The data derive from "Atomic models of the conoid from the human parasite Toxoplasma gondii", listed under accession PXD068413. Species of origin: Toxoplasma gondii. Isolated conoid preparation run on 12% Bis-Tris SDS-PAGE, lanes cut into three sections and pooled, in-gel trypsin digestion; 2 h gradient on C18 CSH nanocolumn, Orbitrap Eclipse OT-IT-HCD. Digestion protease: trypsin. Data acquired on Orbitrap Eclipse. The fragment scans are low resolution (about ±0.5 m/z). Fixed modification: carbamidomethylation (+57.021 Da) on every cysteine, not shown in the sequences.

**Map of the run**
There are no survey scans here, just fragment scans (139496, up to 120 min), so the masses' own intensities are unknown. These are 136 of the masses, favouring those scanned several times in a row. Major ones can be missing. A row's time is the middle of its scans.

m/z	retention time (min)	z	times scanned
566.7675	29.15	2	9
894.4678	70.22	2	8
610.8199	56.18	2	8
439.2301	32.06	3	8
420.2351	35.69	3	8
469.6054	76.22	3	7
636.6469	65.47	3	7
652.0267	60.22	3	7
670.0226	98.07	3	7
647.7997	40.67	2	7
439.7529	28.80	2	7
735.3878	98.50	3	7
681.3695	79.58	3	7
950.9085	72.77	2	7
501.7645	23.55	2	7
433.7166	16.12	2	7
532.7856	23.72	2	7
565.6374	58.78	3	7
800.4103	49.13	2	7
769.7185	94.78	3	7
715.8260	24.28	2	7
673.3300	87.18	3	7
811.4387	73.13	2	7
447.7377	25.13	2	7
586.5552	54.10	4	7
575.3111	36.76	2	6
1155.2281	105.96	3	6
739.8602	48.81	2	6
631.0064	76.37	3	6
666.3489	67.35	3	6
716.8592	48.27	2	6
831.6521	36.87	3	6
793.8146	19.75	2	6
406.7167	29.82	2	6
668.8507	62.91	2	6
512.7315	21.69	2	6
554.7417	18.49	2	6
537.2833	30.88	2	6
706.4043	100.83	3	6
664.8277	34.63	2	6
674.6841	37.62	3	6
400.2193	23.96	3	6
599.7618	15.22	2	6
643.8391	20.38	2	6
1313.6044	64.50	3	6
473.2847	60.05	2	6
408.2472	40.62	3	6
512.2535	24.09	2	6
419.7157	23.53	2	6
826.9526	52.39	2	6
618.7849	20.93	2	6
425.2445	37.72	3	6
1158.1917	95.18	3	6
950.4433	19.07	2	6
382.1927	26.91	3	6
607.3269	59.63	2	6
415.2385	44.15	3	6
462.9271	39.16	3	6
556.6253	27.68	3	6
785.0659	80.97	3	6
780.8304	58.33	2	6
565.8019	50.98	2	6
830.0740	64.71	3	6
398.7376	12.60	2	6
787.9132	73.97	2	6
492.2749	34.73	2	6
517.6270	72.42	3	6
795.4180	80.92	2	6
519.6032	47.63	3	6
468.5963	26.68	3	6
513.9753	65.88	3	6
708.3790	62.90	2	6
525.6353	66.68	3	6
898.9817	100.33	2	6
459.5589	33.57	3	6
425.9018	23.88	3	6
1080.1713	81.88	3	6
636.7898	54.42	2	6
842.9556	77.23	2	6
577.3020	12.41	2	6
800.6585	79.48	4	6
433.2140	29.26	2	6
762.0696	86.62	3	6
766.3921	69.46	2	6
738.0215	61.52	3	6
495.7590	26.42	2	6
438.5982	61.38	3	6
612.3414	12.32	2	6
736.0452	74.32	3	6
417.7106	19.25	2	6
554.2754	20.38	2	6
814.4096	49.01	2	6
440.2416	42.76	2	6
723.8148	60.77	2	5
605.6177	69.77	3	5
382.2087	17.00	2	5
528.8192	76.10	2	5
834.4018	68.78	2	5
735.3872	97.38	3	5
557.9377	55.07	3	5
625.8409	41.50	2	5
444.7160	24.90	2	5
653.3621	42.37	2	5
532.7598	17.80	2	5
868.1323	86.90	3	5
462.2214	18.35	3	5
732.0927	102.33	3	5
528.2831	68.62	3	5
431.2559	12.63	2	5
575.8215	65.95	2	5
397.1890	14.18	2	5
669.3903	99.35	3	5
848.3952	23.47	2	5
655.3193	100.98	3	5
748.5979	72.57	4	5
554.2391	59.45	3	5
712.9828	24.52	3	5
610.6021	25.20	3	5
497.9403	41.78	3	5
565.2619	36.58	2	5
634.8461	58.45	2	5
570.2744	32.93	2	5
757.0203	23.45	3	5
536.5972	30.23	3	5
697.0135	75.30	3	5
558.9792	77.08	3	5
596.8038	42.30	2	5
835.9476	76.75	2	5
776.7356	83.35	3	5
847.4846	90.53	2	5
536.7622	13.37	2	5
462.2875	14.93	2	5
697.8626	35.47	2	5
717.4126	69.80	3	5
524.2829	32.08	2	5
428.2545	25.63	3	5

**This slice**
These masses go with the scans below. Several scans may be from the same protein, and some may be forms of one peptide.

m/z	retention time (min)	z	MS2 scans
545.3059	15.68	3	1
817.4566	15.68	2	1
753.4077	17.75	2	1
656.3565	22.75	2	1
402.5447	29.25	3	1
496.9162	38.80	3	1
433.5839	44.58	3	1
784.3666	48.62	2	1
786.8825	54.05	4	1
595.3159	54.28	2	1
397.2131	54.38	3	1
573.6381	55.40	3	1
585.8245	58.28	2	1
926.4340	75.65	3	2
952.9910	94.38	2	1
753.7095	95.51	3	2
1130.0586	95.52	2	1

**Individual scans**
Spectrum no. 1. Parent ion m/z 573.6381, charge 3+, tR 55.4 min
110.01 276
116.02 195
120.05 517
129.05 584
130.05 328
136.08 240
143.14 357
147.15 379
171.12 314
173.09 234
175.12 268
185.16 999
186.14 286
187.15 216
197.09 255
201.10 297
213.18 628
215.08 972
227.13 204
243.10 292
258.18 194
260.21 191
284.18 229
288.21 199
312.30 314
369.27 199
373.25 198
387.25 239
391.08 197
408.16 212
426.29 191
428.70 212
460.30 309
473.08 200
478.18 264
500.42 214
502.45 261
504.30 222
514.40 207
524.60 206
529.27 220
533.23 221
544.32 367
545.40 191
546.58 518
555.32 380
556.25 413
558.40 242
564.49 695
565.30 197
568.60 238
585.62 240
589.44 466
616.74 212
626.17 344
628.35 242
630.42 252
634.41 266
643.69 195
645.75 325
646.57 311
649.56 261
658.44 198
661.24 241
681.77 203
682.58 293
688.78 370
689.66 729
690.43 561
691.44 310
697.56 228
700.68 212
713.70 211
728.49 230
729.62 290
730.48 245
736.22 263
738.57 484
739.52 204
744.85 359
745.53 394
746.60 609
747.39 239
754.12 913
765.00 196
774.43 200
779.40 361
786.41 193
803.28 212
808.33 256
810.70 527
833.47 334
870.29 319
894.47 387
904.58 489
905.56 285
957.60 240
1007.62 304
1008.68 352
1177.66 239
Putative IDs:
- VLESLGILDSKCEQK 99%
Marked peaks:
m/z 185.16: a2
m/z 754.12: y13 2+
m/z 689.66: y12 2+
m/z 213.18: b2
m/z 810.70: y14 2+
m/z 589.44: y10 2+
m/z 894.47: y7
m/z 147.15: y1
m/z 779.40: y6
m/z 645.75: y11 2+
m/z 460.30: y12 3+
m/z 1007.62: y8
m/z 649.56: b12-H2O 2+
m/z 1177.66: y10
m/z 387.25: y3-NH3
m/z 504.30: y8 2+
m/z 658.44: b12 2+
m/z 258.18: y2-NH3

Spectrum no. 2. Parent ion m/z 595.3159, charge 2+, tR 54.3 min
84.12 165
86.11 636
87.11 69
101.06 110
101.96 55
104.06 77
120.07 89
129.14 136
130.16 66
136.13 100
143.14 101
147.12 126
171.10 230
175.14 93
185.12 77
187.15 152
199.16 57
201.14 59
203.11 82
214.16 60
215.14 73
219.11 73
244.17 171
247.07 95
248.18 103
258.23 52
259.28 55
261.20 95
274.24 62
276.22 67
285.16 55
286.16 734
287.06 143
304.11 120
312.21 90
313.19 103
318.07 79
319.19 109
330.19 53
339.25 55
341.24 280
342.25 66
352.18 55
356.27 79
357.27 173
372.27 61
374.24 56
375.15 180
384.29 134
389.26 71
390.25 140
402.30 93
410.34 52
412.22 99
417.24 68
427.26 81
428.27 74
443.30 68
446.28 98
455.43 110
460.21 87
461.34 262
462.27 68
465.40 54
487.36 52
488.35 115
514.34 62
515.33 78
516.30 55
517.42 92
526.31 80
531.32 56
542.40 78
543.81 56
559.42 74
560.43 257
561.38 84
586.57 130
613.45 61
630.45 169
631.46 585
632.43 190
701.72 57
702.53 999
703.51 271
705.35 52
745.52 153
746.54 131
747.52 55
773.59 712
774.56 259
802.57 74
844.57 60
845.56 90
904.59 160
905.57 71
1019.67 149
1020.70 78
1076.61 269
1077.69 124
Putative IDs:
- LGDMAAAVAAATK 99%
Marked peaks:
m/z 702.53: y8
m/z 286.16: b3
m/z 773.59: y9
m/z 631.46: y7
m/z 703.51: y8 13C
m/z 1076.61: y12
m/z 461.34: y5
m/z 774.56: y9 13C
m/z 560.43: y6
m/z 171.10: b2
m/z 632.43: y7 13C
m/z 630.45: b7
m/z 904.59: y10
m/z 1019.67: y11
m/z 390.25: y4
m/z 129.14: y1-H2O
m/z 586.57: prec-H2O 2+
m/z 147.12: y1
m/z 1077.69: y12 13C
m/z 488.35: b5
m/z 319.19: y3
m/z 248.18: y2
m/z 143.14: a2
m/z 460.21: a5
m/z 561.38: y6 13C
m/z 1020.70: y11 13C
m/z 542.40: y6-H2O
m/z 104.06: immonium M
m/z 559.42: b6
m/z 389.26: a4
m/z 905.57: y10 13C
m/z 462.27: y5 13C
m/z 417.24: b4
m/z 443.30: y5-H2O
m/z 372.27: y4-H2O
m/z 613.45: y7-H2O
m/z 531.32: a6
m/z 258.23: a3

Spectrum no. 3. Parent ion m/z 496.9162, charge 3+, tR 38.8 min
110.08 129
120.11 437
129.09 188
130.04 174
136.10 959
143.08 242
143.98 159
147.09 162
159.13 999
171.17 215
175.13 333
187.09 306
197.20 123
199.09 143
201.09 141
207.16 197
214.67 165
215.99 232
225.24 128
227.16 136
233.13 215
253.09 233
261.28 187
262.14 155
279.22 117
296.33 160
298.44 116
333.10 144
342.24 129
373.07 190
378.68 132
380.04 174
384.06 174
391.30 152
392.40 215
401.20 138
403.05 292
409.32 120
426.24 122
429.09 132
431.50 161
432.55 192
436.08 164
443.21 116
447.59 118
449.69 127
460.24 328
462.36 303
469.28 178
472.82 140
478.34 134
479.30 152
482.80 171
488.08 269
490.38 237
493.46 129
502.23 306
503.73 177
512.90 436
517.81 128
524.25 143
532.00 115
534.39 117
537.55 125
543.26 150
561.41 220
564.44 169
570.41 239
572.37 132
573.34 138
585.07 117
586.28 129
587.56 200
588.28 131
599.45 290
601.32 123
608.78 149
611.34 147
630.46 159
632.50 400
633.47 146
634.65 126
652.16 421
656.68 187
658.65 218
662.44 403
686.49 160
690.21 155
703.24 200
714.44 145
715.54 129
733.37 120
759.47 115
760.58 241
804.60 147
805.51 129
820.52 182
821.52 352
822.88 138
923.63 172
Putative IDs:
- SVYDTYQSLKER 90%
Marked peaks:
m/z 159.13: a2
m/z 136.10: immonium Y
m/z 512.90: y8 2+
m/z 652.16: y10 2+
m/z 632.50: y5
m/z 175.13: y1
m/z 187.09: b2
m/z 462.36: y7 2+
m/z 760.58: y6
m/z 570.41: y9 2+
m/z 923.63: y7
m/z 633.47: y5 13C
m/z 472.82: b8 2+

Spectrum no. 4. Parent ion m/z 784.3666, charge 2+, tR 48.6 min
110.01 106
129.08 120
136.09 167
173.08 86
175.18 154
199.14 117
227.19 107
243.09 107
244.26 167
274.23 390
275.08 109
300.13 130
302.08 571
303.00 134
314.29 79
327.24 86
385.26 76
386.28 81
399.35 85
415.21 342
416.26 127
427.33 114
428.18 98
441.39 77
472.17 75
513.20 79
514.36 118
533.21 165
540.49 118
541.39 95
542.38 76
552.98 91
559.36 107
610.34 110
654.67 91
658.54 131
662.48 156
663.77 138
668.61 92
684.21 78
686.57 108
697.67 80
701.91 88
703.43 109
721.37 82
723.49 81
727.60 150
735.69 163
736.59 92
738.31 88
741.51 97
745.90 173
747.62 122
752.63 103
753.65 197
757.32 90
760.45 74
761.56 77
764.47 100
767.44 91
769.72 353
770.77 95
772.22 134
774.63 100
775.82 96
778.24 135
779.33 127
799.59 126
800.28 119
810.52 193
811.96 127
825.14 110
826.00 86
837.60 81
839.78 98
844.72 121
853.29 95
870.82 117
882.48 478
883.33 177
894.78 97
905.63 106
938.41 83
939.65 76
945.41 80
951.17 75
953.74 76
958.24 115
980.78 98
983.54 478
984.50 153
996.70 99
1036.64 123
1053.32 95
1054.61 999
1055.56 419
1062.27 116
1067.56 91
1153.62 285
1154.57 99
Putative IDs:
- DGELVATGYESGDVR 99%
Marked peaks:
m/z 1054.61: y10
m/z 302.08: b3
m/z 882.48: y8
m/z 983.54: y9
m/z 1055.56: y10 13C
m/z 274.23: y2
m/z 415.21: b4
m/z 1153.62: y11
m/z 883.33: y8 13C
m/z 136.09: immonium Y
m/z 533.21: y5
m/z 662.48: y6
m/z 175.18: y1
m/z 984.50: y9 13C
m/z 416.26: b4 13C
m/z 514.36: b5
m/z 1154.57: y11 13C
m/z 173.08: b2

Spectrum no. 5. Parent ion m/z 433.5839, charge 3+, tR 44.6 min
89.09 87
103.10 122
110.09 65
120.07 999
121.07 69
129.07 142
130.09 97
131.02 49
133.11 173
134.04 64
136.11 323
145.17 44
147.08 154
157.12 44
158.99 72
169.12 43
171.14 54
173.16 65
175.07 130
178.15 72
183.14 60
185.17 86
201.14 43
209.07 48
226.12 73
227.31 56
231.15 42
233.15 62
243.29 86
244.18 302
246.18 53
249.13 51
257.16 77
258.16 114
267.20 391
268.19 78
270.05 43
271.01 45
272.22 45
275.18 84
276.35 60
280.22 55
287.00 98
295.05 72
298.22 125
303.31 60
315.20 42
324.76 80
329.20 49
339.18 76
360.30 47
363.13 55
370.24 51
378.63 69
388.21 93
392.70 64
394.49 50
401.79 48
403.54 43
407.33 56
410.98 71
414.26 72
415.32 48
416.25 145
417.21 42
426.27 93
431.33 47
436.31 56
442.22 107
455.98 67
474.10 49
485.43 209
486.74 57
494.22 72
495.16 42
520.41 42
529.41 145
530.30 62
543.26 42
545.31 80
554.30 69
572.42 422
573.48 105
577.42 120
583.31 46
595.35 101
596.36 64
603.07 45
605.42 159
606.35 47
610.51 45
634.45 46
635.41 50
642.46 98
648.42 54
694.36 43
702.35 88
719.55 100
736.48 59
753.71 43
Putative IDs:
- KISLYVTSYPK 99%
Marked peaks:
m/z 136.11: immonium Y
m/z 244.18: y2
m/z 605.42: b5
m/z 147.08: y1
m/z 529.41: y9 2+
m/z 129.07: y1-H2O
m/z 298.22: y5 2+
m/z 442.22: b4
m/z 595.35: y5
m/z 494.22: y4
m/z 407.33: y3
m/z 329.20: b3
m/z 606.35: b5 13C
m/z 694.36: y6

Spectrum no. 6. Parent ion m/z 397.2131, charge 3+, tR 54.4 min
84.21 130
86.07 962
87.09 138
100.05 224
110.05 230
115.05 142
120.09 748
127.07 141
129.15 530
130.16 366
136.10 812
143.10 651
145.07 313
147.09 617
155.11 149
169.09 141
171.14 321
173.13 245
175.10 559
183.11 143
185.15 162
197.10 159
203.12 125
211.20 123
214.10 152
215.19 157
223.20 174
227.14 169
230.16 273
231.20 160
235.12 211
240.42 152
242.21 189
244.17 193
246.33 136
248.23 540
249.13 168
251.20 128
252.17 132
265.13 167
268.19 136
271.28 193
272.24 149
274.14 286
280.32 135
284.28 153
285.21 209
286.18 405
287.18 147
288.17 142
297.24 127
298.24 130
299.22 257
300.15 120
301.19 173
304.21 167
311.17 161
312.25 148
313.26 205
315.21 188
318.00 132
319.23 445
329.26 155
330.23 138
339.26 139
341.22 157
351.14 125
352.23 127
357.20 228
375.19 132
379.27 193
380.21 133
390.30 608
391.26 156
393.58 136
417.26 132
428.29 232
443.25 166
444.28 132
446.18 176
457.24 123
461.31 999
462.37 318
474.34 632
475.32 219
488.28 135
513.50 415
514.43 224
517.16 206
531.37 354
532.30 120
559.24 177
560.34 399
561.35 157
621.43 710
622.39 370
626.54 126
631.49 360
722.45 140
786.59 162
Same neutral mass as scan 2, at another charge and at about the same time. Shared peaks include scan 2's b6, y1, y2, y3, y4, y5, y6 and y7.
Putative IDs:
- LGDMAAAVAAATK 99%
Marked peaks:
m/z 461.31: y5
m/z 86.07: immonium L/I
m/z 143.10: a2
m/z 147.09: y1
m/z 390.30: y4
m/z 248.23: y2
m/z 129.15: y1-H2O
m/z 319.23: y3
m/z 513.50: b12-H2O 2+
m/z 286.18: b3
m/z 560.34: y6
m/z 631.49: y7
m/z 171.14: b2
m/z 462.37: y5 13C
m/z 230.16: y2-H2O
m/z 559.24: b6
m/z 301.19: y3-H2O
m/z 443.25: y5-H2O
m/z 561.35: y6 13C
m/z 391.26: y4 13C
m/z 268.19: b3-H2O
m/z 488.28: b5
m/z 280.32: b6 2+
m/z 417.26: b4

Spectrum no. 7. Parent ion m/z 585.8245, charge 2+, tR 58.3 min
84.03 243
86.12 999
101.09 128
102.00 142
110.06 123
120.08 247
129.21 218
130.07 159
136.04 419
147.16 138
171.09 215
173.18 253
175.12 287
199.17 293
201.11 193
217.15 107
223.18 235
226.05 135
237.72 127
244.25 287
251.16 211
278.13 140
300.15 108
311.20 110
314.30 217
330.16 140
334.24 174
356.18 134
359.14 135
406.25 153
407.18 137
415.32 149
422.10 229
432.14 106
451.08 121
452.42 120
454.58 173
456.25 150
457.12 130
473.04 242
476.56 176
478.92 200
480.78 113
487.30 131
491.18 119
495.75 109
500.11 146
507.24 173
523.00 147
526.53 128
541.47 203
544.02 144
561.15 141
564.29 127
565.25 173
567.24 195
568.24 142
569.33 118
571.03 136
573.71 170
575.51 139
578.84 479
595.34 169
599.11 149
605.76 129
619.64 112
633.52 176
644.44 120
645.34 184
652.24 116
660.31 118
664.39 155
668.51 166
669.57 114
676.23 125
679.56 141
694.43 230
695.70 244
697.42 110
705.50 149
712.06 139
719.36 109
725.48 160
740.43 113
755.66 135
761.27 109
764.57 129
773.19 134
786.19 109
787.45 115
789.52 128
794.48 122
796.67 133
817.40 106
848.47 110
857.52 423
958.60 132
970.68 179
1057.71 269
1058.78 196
Compared with scan 5, this peptide measures about 128.10 Da lighter. The peaks in common include scan 5's y1, y2, y5 and y6. Moved by the same mass: that scan's b3 to 201.11 (b2 here), b4 to 314.30 (b3 here).
Putative IDs:
- ISLYVTSYPK 99%
Marked peaks:
m/z 857.52: y7
m/z 136.04: immonium Y
m/z 244.25: y2
m/z 1057.71: y9
m/z 173.18: a2
m/z 694.43: y6
m/z 129.21: y1-H2O
m/z 314.30: b3
m/z 1058.78: y9 13C
m/z 201.11: b2
m/z 970.68: y8
m/z 595.34: y5
m/z 147.16: y1
m/z 764.57: b7

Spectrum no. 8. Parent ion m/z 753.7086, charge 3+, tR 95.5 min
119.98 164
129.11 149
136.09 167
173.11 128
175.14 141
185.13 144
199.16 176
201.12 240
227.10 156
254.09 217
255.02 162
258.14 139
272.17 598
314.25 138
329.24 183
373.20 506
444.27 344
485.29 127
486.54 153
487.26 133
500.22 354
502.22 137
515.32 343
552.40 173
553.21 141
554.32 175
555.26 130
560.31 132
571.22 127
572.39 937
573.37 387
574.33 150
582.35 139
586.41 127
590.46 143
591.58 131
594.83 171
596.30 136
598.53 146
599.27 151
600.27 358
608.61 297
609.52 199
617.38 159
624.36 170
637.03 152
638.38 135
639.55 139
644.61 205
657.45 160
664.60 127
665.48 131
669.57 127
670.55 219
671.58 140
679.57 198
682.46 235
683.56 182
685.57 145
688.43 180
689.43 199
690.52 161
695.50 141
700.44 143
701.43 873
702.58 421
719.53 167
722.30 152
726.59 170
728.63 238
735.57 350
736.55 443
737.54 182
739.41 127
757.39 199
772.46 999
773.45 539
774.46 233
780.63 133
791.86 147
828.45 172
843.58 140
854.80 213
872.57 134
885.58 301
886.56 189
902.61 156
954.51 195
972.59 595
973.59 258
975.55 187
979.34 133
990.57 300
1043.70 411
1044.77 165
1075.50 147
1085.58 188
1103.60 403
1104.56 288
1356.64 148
Putative IDs:
- EGSEDVASASGLLASLAEGAATPR 99%
Marked peaks:
m/z 772.46: y8
m/z 572.39: y6
m/z 701.43: y7
m/z 272.17: y2
m/z 972.59: y10
m/z 773.45: y8 13C
m/z 373.20: y3
m/z 702.58: y7 13C
m/z 1043.70: y11
m/z 1103.60: b12
m/z 573.37: y6 13C
m/z 500.22: b5-H2O
m/z 735.57: b16-H2O 2+
m/z 444.27: y4
m/z 515.32: y5
m/z 885.58: y9
m/z 990.57: b11
m/z 1104.56: b12 13C
m/z 973.59: y10 13C
m/z 644.61: b14 2+
m/z 757.39: b8-H2O
m/z 886.56: y9 13C
m/z 1085.58: b12-H2O
m/z 552.40: b12 2+
m/z 828.45: b9-H2O
m/z 1044.77: y11 13C
m/z 617.38: b6
m/z 599.27: b6-H2O
m/z 175.14: y1

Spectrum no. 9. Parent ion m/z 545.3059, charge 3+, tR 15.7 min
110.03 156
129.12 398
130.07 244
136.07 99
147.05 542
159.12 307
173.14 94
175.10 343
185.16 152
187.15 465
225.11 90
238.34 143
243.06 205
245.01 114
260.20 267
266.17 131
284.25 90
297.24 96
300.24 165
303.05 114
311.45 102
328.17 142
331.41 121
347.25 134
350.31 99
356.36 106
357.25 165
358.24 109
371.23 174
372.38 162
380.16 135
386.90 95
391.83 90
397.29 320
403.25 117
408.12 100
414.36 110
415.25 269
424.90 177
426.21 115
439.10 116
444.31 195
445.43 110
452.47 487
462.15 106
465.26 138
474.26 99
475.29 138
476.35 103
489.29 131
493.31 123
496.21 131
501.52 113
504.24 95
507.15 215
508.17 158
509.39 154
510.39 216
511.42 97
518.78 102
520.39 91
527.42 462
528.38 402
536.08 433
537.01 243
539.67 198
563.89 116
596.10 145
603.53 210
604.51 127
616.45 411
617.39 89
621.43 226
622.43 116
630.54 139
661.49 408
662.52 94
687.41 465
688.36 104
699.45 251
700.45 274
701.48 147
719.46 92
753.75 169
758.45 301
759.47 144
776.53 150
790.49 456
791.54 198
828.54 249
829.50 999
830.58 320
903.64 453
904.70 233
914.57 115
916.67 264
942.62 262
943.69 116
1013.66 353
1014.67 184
Putative IDs:
- KHNKIPSAAAGDSPIK 99%
Marked peaks:
m/z 829.50: y9
m/z 147.05: y1
m/z 687.41: y7
m/z 616.45: y6
m/z 129.12: y1-H2O
m/z 1013.66: y11
m/z 830.58: y9 13C
m/z 758.45: y8
m/z 700.45: b6-H2O
m/z 415.25: y9 2+
m/z 260.20: y2
m/z 621.43: b5
m/z 539.67: prec-H2O 3+
m/z 444.31: y4
m/z 1014.67: y11 13C
m/z 753.75: y15 2+
m/z 357.25: y3
m/z 110.03: immonium H
m/z 701.48: b6-H2O 13C
m/z 596.10: b12 2+
m/z 759.47: y8 13C
m/z 380.16: b3 or y8 2+
m/z 266.17: b2
m/z 439.10: b8 2+
m/z 563.89: y12 2+
m/z 622.43: b5 13C
m/z 688.36: y7 13C
m/z 311.45: b5 2+
m/z 474.26: b9 2+
m/z 617.39: y6 13C

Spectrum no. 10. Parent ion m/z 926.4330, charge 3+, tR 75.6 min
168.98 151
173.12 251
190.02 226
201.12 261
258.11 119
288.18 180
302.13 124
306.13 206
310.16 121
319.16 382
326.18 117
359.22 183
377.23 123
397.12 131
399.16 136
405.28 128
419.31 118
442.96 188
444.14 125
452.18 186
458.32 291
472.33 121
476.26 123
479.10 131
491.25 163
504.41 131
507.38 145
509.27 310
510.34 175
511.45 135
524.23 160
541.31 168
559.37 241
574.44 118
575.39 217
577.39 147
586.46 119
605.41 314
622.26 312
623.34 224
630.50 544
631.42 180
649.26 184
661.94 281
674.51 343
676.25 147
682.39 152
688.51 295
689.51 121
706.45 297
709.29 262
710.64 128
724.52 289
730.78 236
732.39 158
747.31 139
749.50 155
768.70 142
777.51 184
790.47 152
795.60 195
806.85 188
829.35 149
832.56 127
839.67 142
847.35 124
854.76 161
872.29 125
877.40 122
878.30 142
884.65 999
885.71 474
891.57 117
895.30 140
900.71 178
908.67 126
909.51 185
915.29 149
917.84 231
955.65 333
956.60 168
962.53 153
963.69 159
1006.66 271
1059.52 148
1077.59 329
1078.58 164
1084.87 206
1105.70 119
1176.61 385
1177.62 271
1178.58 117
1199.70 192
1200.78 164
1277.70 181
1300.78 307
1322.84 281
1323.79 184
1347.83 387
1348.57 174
Putative IDs:
- SISSHSTFDDVTAETDEAPVLAEVEK 90%
Marked peaks:
m/z 884.65: y8
m/z 885.71: y8 13C
m/z 1176.61: b11
m/z 955.65: y9
m/z 1077.59: b10
m/z 1300.78: y12
m/z 688.51: y6
m/z 1177.62: b11 13C
m/z 575.39: y5
m/z 1199.70: y11
m/z 1277.70: b12
m/z 956.60: y9 13C
m/z 1200.78: y11 13C
m/z 1078.58: b10 13C
m/z 962.53: b9
m/z 682.39: b7-H2O
m/z 1059.52: b10-H2O
m/z 504.41: y4
m/z 908.67: y17 2+
m/z 689.51: y6 13C

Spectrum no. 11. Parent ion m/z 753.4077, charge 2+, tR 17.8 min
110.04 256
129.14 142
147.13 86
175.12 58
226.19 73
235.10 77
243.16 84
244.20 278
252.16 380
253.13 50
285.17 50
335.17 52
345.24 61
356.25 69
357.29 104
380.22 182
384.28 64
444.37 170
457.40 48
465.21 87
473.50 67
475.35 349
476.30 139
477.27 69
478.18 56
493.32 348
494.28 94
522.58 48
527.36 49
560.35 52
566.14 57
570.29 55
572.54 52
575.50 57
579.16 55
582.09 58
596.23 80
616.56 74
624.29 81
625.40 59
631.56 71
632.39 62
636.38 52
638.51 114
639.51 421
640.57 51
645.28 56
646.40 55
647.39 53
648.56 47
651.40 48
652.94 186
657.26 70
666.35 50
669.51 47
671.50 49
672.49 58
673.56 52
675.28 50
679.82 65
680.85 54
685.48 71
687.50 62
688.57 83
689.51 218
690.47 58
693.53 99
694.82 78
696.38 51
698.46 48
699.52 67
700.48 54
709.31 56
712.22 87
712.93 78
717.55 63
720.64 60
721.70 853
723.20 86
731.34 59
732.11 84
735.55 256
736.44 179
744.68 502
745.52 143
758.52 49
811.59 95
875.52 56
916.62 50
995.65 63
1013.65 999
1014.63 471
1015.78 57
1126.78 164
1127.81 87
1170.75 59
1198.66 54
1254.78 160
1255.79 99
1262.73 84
Relative to scan 9, this peptide measures about 128.10 Da lighter. Shared peaks include that scan's y1, y3, y4, y7, y8 and y11. Shifted by that mass: scan 9's b5 to 493.32 (b4 here).
Putative IDs:
- HNKIPSAAAGDSPIK 95%
Marked peaks:
m/z 1013.65: y11
m/z 744.68: prec-H2O 2+
m/z 1014.63: y11 13C
m/z 252.16: b2
m/z 475.35: b4-H2O
m/z 493.32: b4
m/z 380.22: b3
m/z 444.37: y4
m/z 1126.78: y12
m/z 1254.78: y13
m/z 129.14: y1-H2O
m/z 357.29: y3
m/z 1255.79: y13 13C
m/z 494.28: b4 13C
m/z 1127.81: y12 13C
m/z 147.13: y1
m/z 243.16: y2-NH3
m/z 235.10: b2-NH3
m/z 995.65: y11-H2O
m/z 687.50: y7
m/z 572.54: b5-H2O
m/z 916.62: y10
m/z 758.52: y8
m/z 669.51: y7-H2O

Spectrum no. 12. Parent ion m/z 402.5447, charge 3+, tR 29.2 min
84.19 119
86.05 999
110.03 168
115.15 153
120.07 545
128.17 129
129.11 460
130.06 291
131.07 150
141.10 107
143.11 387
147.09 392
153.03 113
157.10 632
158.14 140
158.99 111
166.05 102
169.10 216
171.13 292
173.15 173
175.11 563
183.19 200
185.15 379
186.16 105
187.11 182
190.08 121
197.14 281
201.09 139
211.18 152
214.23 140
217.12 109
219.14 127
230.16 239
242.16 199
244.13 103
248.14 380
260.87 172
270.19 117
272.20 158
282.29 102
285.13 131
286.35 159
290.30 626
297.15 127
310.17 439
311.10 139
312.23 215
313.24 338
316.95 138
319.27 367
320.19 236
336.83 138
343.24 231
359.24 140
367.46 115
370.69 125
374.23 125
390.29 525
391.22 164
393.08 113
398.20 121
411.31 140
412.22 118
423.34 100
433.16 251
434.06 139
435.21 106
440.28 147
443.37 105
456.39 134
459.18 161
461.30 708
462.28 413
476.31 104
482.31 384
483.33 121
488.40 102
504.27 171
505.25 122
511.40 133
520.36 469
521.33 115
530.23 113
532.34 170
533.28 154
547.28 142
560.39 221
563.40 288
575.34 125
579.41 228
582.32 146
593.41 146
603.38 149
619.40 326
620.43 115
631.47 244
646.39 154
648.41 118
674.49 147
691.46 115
Against scan 6, the neutral mass is about 15.99 Da heavier. The peaks in common include scan 6's b2, y1, y2, y3, y4, y5, y6 and y7. Shifted by that mass: scan 6's b4 to 433.16, b5 to 504.27, b6 to 575.34.
Putative IDs:
- LGDM[Oxidation]AAAVAAATK 99%
Marked peaks:
m/z 86.05: immonium L/I
m/z 461.30: y5
m/z 390.29: y4
m/z 129.11: y1-H2O
m/z 147.09: y1
m/z 143.11: a2
m/z 248.14: y2
m/z 319.27: y3
m/z 171.13: b2
m/z 433.16: b4
m/z 631.47: y7
m/z 230.16: y2-H2O
m/z 560.39: y6
m/z 504.27: b5
m/z 391.22: y4 13C
m/z 646.39: b7
m/z 575.34: b6
m/z 530.23: b12 2+

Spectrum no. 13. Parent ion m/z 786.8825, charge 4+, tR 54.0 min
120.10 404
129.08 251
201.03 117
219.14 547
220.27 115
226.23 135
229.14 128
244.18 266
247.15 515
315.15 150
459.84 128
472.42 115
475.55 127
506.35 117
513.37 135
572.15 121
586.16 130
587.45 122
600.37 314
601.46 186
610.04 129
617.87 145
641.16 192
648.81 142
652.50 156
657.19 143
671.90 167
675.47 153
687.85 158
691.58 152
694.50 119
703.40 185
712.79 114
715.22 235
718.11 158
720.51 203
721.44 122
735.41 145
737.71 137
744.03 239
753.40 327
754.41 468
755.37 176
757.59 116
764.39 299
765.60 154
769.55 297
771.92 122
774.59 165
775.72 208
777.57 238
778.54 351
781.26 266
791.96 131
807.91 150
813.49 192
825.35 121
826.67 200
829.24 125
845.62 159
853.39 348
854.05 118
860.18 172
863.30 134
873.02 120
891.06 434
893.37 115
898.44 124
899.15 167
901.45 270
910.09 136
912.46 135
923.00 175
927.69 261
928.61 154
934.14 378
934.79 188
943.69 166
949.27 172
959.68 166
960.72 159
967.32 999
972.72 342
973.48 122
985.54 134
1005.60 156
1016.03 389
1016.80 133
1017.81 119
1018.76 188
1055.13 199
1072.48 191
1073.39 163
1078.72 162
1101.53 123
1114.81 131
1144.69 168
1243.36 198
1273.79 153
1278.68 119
Putative IDs:
- VFVENAAADANREQEKVETAAGEDSPTAPK 99%
Marked peaks:
m/z 219.14: a2
m/z 247.15: b2
m/z 891.06: y26 3+
m/z 120.10: immonium F
m/z 1016.03: y29 3+
m/z 934.14: y27 3+
m/z 600.37: y6
m/z 901.45: y9
m/z 244.18: y2
m/z 129.08: y1-H2O
m/z 1243.36: y24 2+
m/z 703.40: a7
m/z 1144.69: y12
m/z 315.15: y3
m/z 513.37: y5
m/z 1114.81: y21 2+
m/z 229.14: b2-H2O
m/z 694.50: b13 2+
m/z 1278.68: y25 2+

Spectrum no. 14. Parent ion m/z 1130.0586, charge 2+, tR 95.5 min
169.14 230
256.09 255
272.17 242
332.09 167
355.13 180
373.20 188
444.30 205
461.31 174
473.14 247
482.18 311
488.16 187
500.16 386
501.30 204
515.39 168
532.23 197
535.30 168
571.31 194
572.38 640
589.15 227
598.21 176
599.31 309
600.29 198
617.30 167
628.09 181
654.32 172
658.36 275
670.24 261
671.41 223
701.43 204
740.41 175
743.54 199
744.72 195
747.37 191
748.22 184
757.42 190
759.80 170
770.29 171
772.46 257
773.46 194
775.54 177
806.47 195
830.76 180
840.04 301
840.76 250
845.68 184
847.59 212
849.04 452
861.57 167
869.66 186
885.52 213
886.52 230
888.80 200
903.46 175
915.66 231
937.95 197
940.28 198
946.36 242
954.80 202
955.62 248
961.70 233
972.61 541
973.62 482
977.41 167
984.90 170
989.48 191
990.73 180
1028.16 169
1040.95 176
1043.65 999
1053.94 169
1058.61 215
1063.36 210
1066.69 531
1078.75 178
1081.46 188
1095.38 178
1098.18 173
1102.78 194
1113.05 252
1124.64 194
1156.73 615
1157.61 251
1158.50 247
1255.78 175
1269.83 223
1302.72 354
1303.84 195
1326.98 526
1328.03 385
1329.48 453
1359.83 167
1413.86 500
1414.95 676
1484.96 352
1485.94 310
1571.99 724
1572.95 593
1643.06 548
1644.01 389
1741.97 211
The same neutral mass as scan 8, in a different charge state and at about the same time. Shared peaks include scan 8's y4, y5, y6, y7, y8, y9, y10 and y11.
Putative IDs:
- EGSEDVASASGLLASLAEGAATPR 99%
Marked peaks:
m/z 1043.65: y11
m/z 1571.99: y17
m/z 572.38: y6
m/z 1156.73: y12
m/z 1572.95: y17 13C
m/z 1643.06: y18
m/z 972.61: y10
m/z 1326.98: y14
m/z 1413.86: y15
m/z 1644.01: y18 13C
m/z 500.16: b5-H2O
m/z 1328.03: y14 13C
m/z 1484.96: y16
m/z 1485.94: y16 13C
m/z 599.31: b6-H2O
m/z 772.46: y8
m/z 256.09: b3-H2O
m/z 1157.61: y12 13C
m/z 955.62: y10-NH3
m/z 272.17: y2
m/z 169.14: b2-H2O
m/z 1269.83: y13
m/z 885.52: y9
m/z 1741.97: y19
m/z 444.30: y4
m/z 701.43: y7
m/z 747.37: a8
m/z 757.42: b8-H2O
m/z 373.20: y3
m/z 775.54: b8
m/z 515.39: y5
m/z 617.30: b6

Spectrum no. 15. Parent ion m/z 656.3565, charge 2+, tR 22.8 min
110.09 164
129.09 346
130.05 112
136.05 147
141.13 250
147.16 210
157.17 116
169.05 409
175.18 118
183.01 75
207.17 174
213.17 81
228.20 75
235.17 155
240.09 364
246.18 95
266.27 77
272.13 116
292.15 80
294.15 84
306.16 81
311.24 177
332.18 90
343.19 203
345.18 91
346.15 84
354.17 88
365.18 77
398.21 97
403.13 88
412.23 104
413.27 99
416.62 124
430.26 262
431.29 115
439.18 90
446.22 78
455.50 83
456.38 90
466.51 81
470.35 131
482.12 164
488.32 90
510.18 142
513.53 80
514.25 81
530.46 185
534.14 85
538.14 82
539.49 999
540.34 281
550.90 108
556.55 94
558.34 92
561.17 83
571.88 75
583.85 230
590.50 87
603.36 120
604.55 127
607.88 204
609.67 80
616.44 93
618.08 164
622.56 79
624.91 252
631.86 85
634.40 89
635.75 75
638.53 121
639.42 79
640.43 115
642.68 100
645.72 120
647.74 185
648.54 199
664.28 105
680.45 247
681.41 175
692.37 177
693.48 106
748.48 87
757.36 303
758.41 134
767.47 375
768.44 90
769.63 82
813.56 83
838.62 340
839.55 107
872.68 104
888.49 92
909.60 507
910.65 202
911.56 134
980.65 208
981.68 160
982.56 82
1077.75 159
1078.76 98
Putative IDs:
- YAPAAASPSHLVK 99%
Marked peaks:
m/z 539.49: y11 2+
m/z 909.60: y9
m/z 767.47: y7
m/z 129.09: y1-H2O
m/z 838.62: y8
m/z 680.45: y6
m/z 147.16: y1
m/z 980.65: y10
m/z 910.65: y9 13C
m/z 207.17: a2
m/z 110.09: immonium H
m/z 981.68: y10 13C
m/z 1077.75: y11
m/z 235.17: b2
m/z 839.55: y8 13C
m/z 1078.76: y11 13C
m/z 246.18: y2
m/z 456.38: b5-H2O
m/z 768.44: y7 13C
m/z 332.18: b3
m/z 403.13: b4
m/z 455.50: y9 2+
m/z 446.22: a5
m/z 228.20: y2-H2O

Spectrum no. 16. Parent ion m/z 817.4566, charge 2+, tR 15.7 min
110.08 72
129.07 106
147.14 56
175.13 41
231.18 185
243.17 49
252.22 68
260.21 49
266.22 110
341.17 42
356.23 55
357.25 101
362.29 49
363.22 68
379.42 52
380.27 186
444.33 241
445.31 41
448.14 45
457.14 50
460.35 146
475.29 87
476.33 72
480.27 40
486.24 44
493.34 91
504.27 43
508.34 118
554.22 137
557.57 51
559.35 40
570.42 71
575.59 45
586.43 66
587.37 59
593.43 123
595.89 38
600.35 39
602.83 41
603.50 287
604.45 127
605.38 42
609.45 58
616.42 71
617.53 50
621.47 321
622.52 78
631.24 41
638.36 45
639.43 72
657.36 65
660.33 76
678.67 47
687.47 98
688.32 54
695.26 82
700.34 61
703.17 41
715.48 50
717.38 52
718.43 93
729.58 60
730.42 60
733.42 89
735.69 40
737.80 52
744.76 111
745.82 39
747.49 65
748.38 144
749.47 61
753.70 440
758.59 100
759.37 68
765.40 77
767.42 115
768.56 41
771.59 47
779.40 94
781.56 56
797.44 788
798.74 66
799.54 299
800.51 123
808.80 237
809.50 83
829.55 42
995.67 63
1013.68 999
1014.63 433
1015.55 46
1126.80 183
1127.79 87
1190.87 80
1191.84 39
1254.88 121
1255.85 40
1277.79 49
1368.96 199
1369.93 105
Same neutral mass as scan 9, at another charge and at about the same time. Shared peaks include scan 9's y3, y4, y6, y7, y8, y9, y11 and y15 2+.
Putative IDs:
- KHNKIPSAAAGDSPIK 99%
Marked peaks:
m/z 1013.68: y11
m/z 753.70: y15 2+
m/z 1014.63: y11 13C
m/z 621.47: b5
m/z 603.50: b5-H2O
m/z 444.33: y4
m/z 808.80: prec-H2O 2+
m/z 1368.96: y14
m/z 380.27: b3
m/z 1126.80: y12
m/z 593.43: a5
m/z 1254.88: y13
m/z 508.34: b4
m/z 744.76: b15 2+ or y15-H2O 2+
m/z 266.22: b2
m/z 1369.93: y14 13C
m/z 357.25: y3
m/z 758.59: y8
m/z 687.47: y7
m/z 718.43: b6
m/z 1127.79: y12 13C
m/z 622.52: b5 13C
m/z 110.08: immonium H
m/z 616.42: y6
m/z 363.22: b3-NH3
m/z 995.67: y11-H2O
m/z 147.14: y1
m/z 688.32: y7 13C
m/z 1277.79: b13
m/z 260.21: y2
m/z 243.17: y2-NH3
m/z 362.29: b3-H2O
m/z 829.55: y9
m/z 445.31: y4 13C
m/z 1255.85: y13 13C
m/z 559.35: y5

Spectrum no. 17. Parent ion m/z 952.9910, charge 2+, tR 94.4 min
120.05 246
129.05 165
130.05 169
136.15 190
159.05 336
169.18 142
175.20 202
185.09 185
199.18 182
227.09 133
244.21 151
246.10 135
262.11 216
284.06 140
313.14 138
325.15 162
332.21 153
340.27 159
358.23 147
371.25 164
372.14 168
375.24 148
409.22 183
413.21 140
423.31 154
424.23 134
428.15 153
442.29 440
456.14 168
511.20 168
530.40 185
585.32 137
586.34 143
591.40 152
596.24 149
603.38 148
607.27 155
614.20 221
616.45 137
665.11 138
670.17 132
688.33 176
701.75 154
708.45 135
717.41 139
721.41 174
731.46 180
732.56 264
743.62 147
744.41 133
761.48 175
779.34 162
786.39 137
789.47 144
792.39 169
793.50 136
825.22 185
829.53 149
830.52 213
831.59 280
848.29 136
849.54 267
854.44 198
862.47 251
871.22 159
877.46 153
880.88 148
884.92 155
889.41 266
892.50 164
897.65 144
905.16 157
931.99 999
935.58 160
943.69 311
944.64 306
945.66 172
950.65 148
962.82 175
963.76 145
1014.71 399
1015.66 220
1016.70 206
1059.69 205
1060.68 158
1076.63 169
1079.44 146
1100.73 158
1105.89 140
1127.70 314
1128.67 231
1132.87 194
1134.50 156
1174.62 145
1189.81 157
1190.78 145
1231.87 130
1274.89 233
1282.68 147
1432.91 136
Putative IDs:
- WNGDGTFLAIVDSSPVVK 99%
Marked peaks:
m/z 442.29: y4
m/z 1014.71: y10
m/z 1127.70: y11
m/z 943.69: y9
m/z 120.05: immonium F
m/z 1274.89: y12
m/z 1128.67: y11 13C
m/z 614.20: b6-NH3
m/z 1015.66: y10 13C
m/z 830.52: y8
m/z 530.40: b5
m/z 731.46: y7
m/z 761.48: b7-NH3
m/z 456.14: b4-NH3
m/z 340.27: b3-H2O
m/z 603.38: a6
m/z 358.23: b3
m/z 1174.62: b11
m/z 284.06: b2-NH3
m/z 616.45: y6
m/z 1432.91: y14
m/z 246.10: y2

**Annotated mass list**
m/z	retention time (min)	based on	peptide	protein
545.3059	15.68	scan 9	KHNKIPSAAAGDSPIK	TGRH88_042550
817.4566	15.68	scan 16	KHNKIPSAAAGDSPIK	TGRH88_042550
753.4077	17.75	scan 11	HNKIPSAAAGDSPIK	TGRH88_042550
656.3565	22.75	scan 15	YAPAAASPSHLVK	TBL1
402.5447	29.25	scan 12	LGDM[Oxidation]AAAVAAATK	TGRH88_042550
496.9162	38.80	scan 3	SVYDTYQSLKER	TGRH88_042550
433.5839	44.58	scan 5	KISLYVTSYPK	TGRH88_042550
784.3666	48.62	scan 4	DGELVATGYESGDVR	TBL1
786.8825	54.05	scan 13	VFVENAAADANREQEKVETAAGEDSPTAPK	TBL1
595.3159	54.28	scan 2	LGDMAAAVAAATK	TGRH88_042550
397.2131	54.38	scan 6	LGDMAAAVAAATK	TGRH88_042550
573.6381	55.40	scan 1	VLESLGILDSKCEQK	TGRH88_042550
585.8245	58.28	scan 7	ISLYVTSYPK	TGRH88_042550
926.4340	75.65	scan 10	SISSHSTFDDVTAETDEAPVLAEVEK	TGRH88_042550
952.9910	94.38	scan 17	WNGDGTFLAIVDSSPVVK	TBL1
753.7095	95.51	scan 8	EGSEDVASASGLLASLAEGAATPR	TBL1
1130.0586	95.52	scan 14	EGSEDVASASGLLASLAEGAATPR	TBL1

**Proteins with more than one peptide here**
- Scans 1, 2, 3, 5, 6, 7, 9, 10, 11, 12 and 16: 8 peptides of Microneme protein 21 (TGRH88_042550, A0A7J6K0L7). These scans cover residues 22-47, 62-76, 78-93, 229-240, 296-306 and 323-335 of its 347 residues.
- Scans 4, 8, 13, 14, 15 and 17: 5 peptides of Transducin beta-like protein TBL1 (TBL1, A0A125YX34). These scans cover residues 98-134, 367-381, 535-564 and 626-643 of its 794 residues.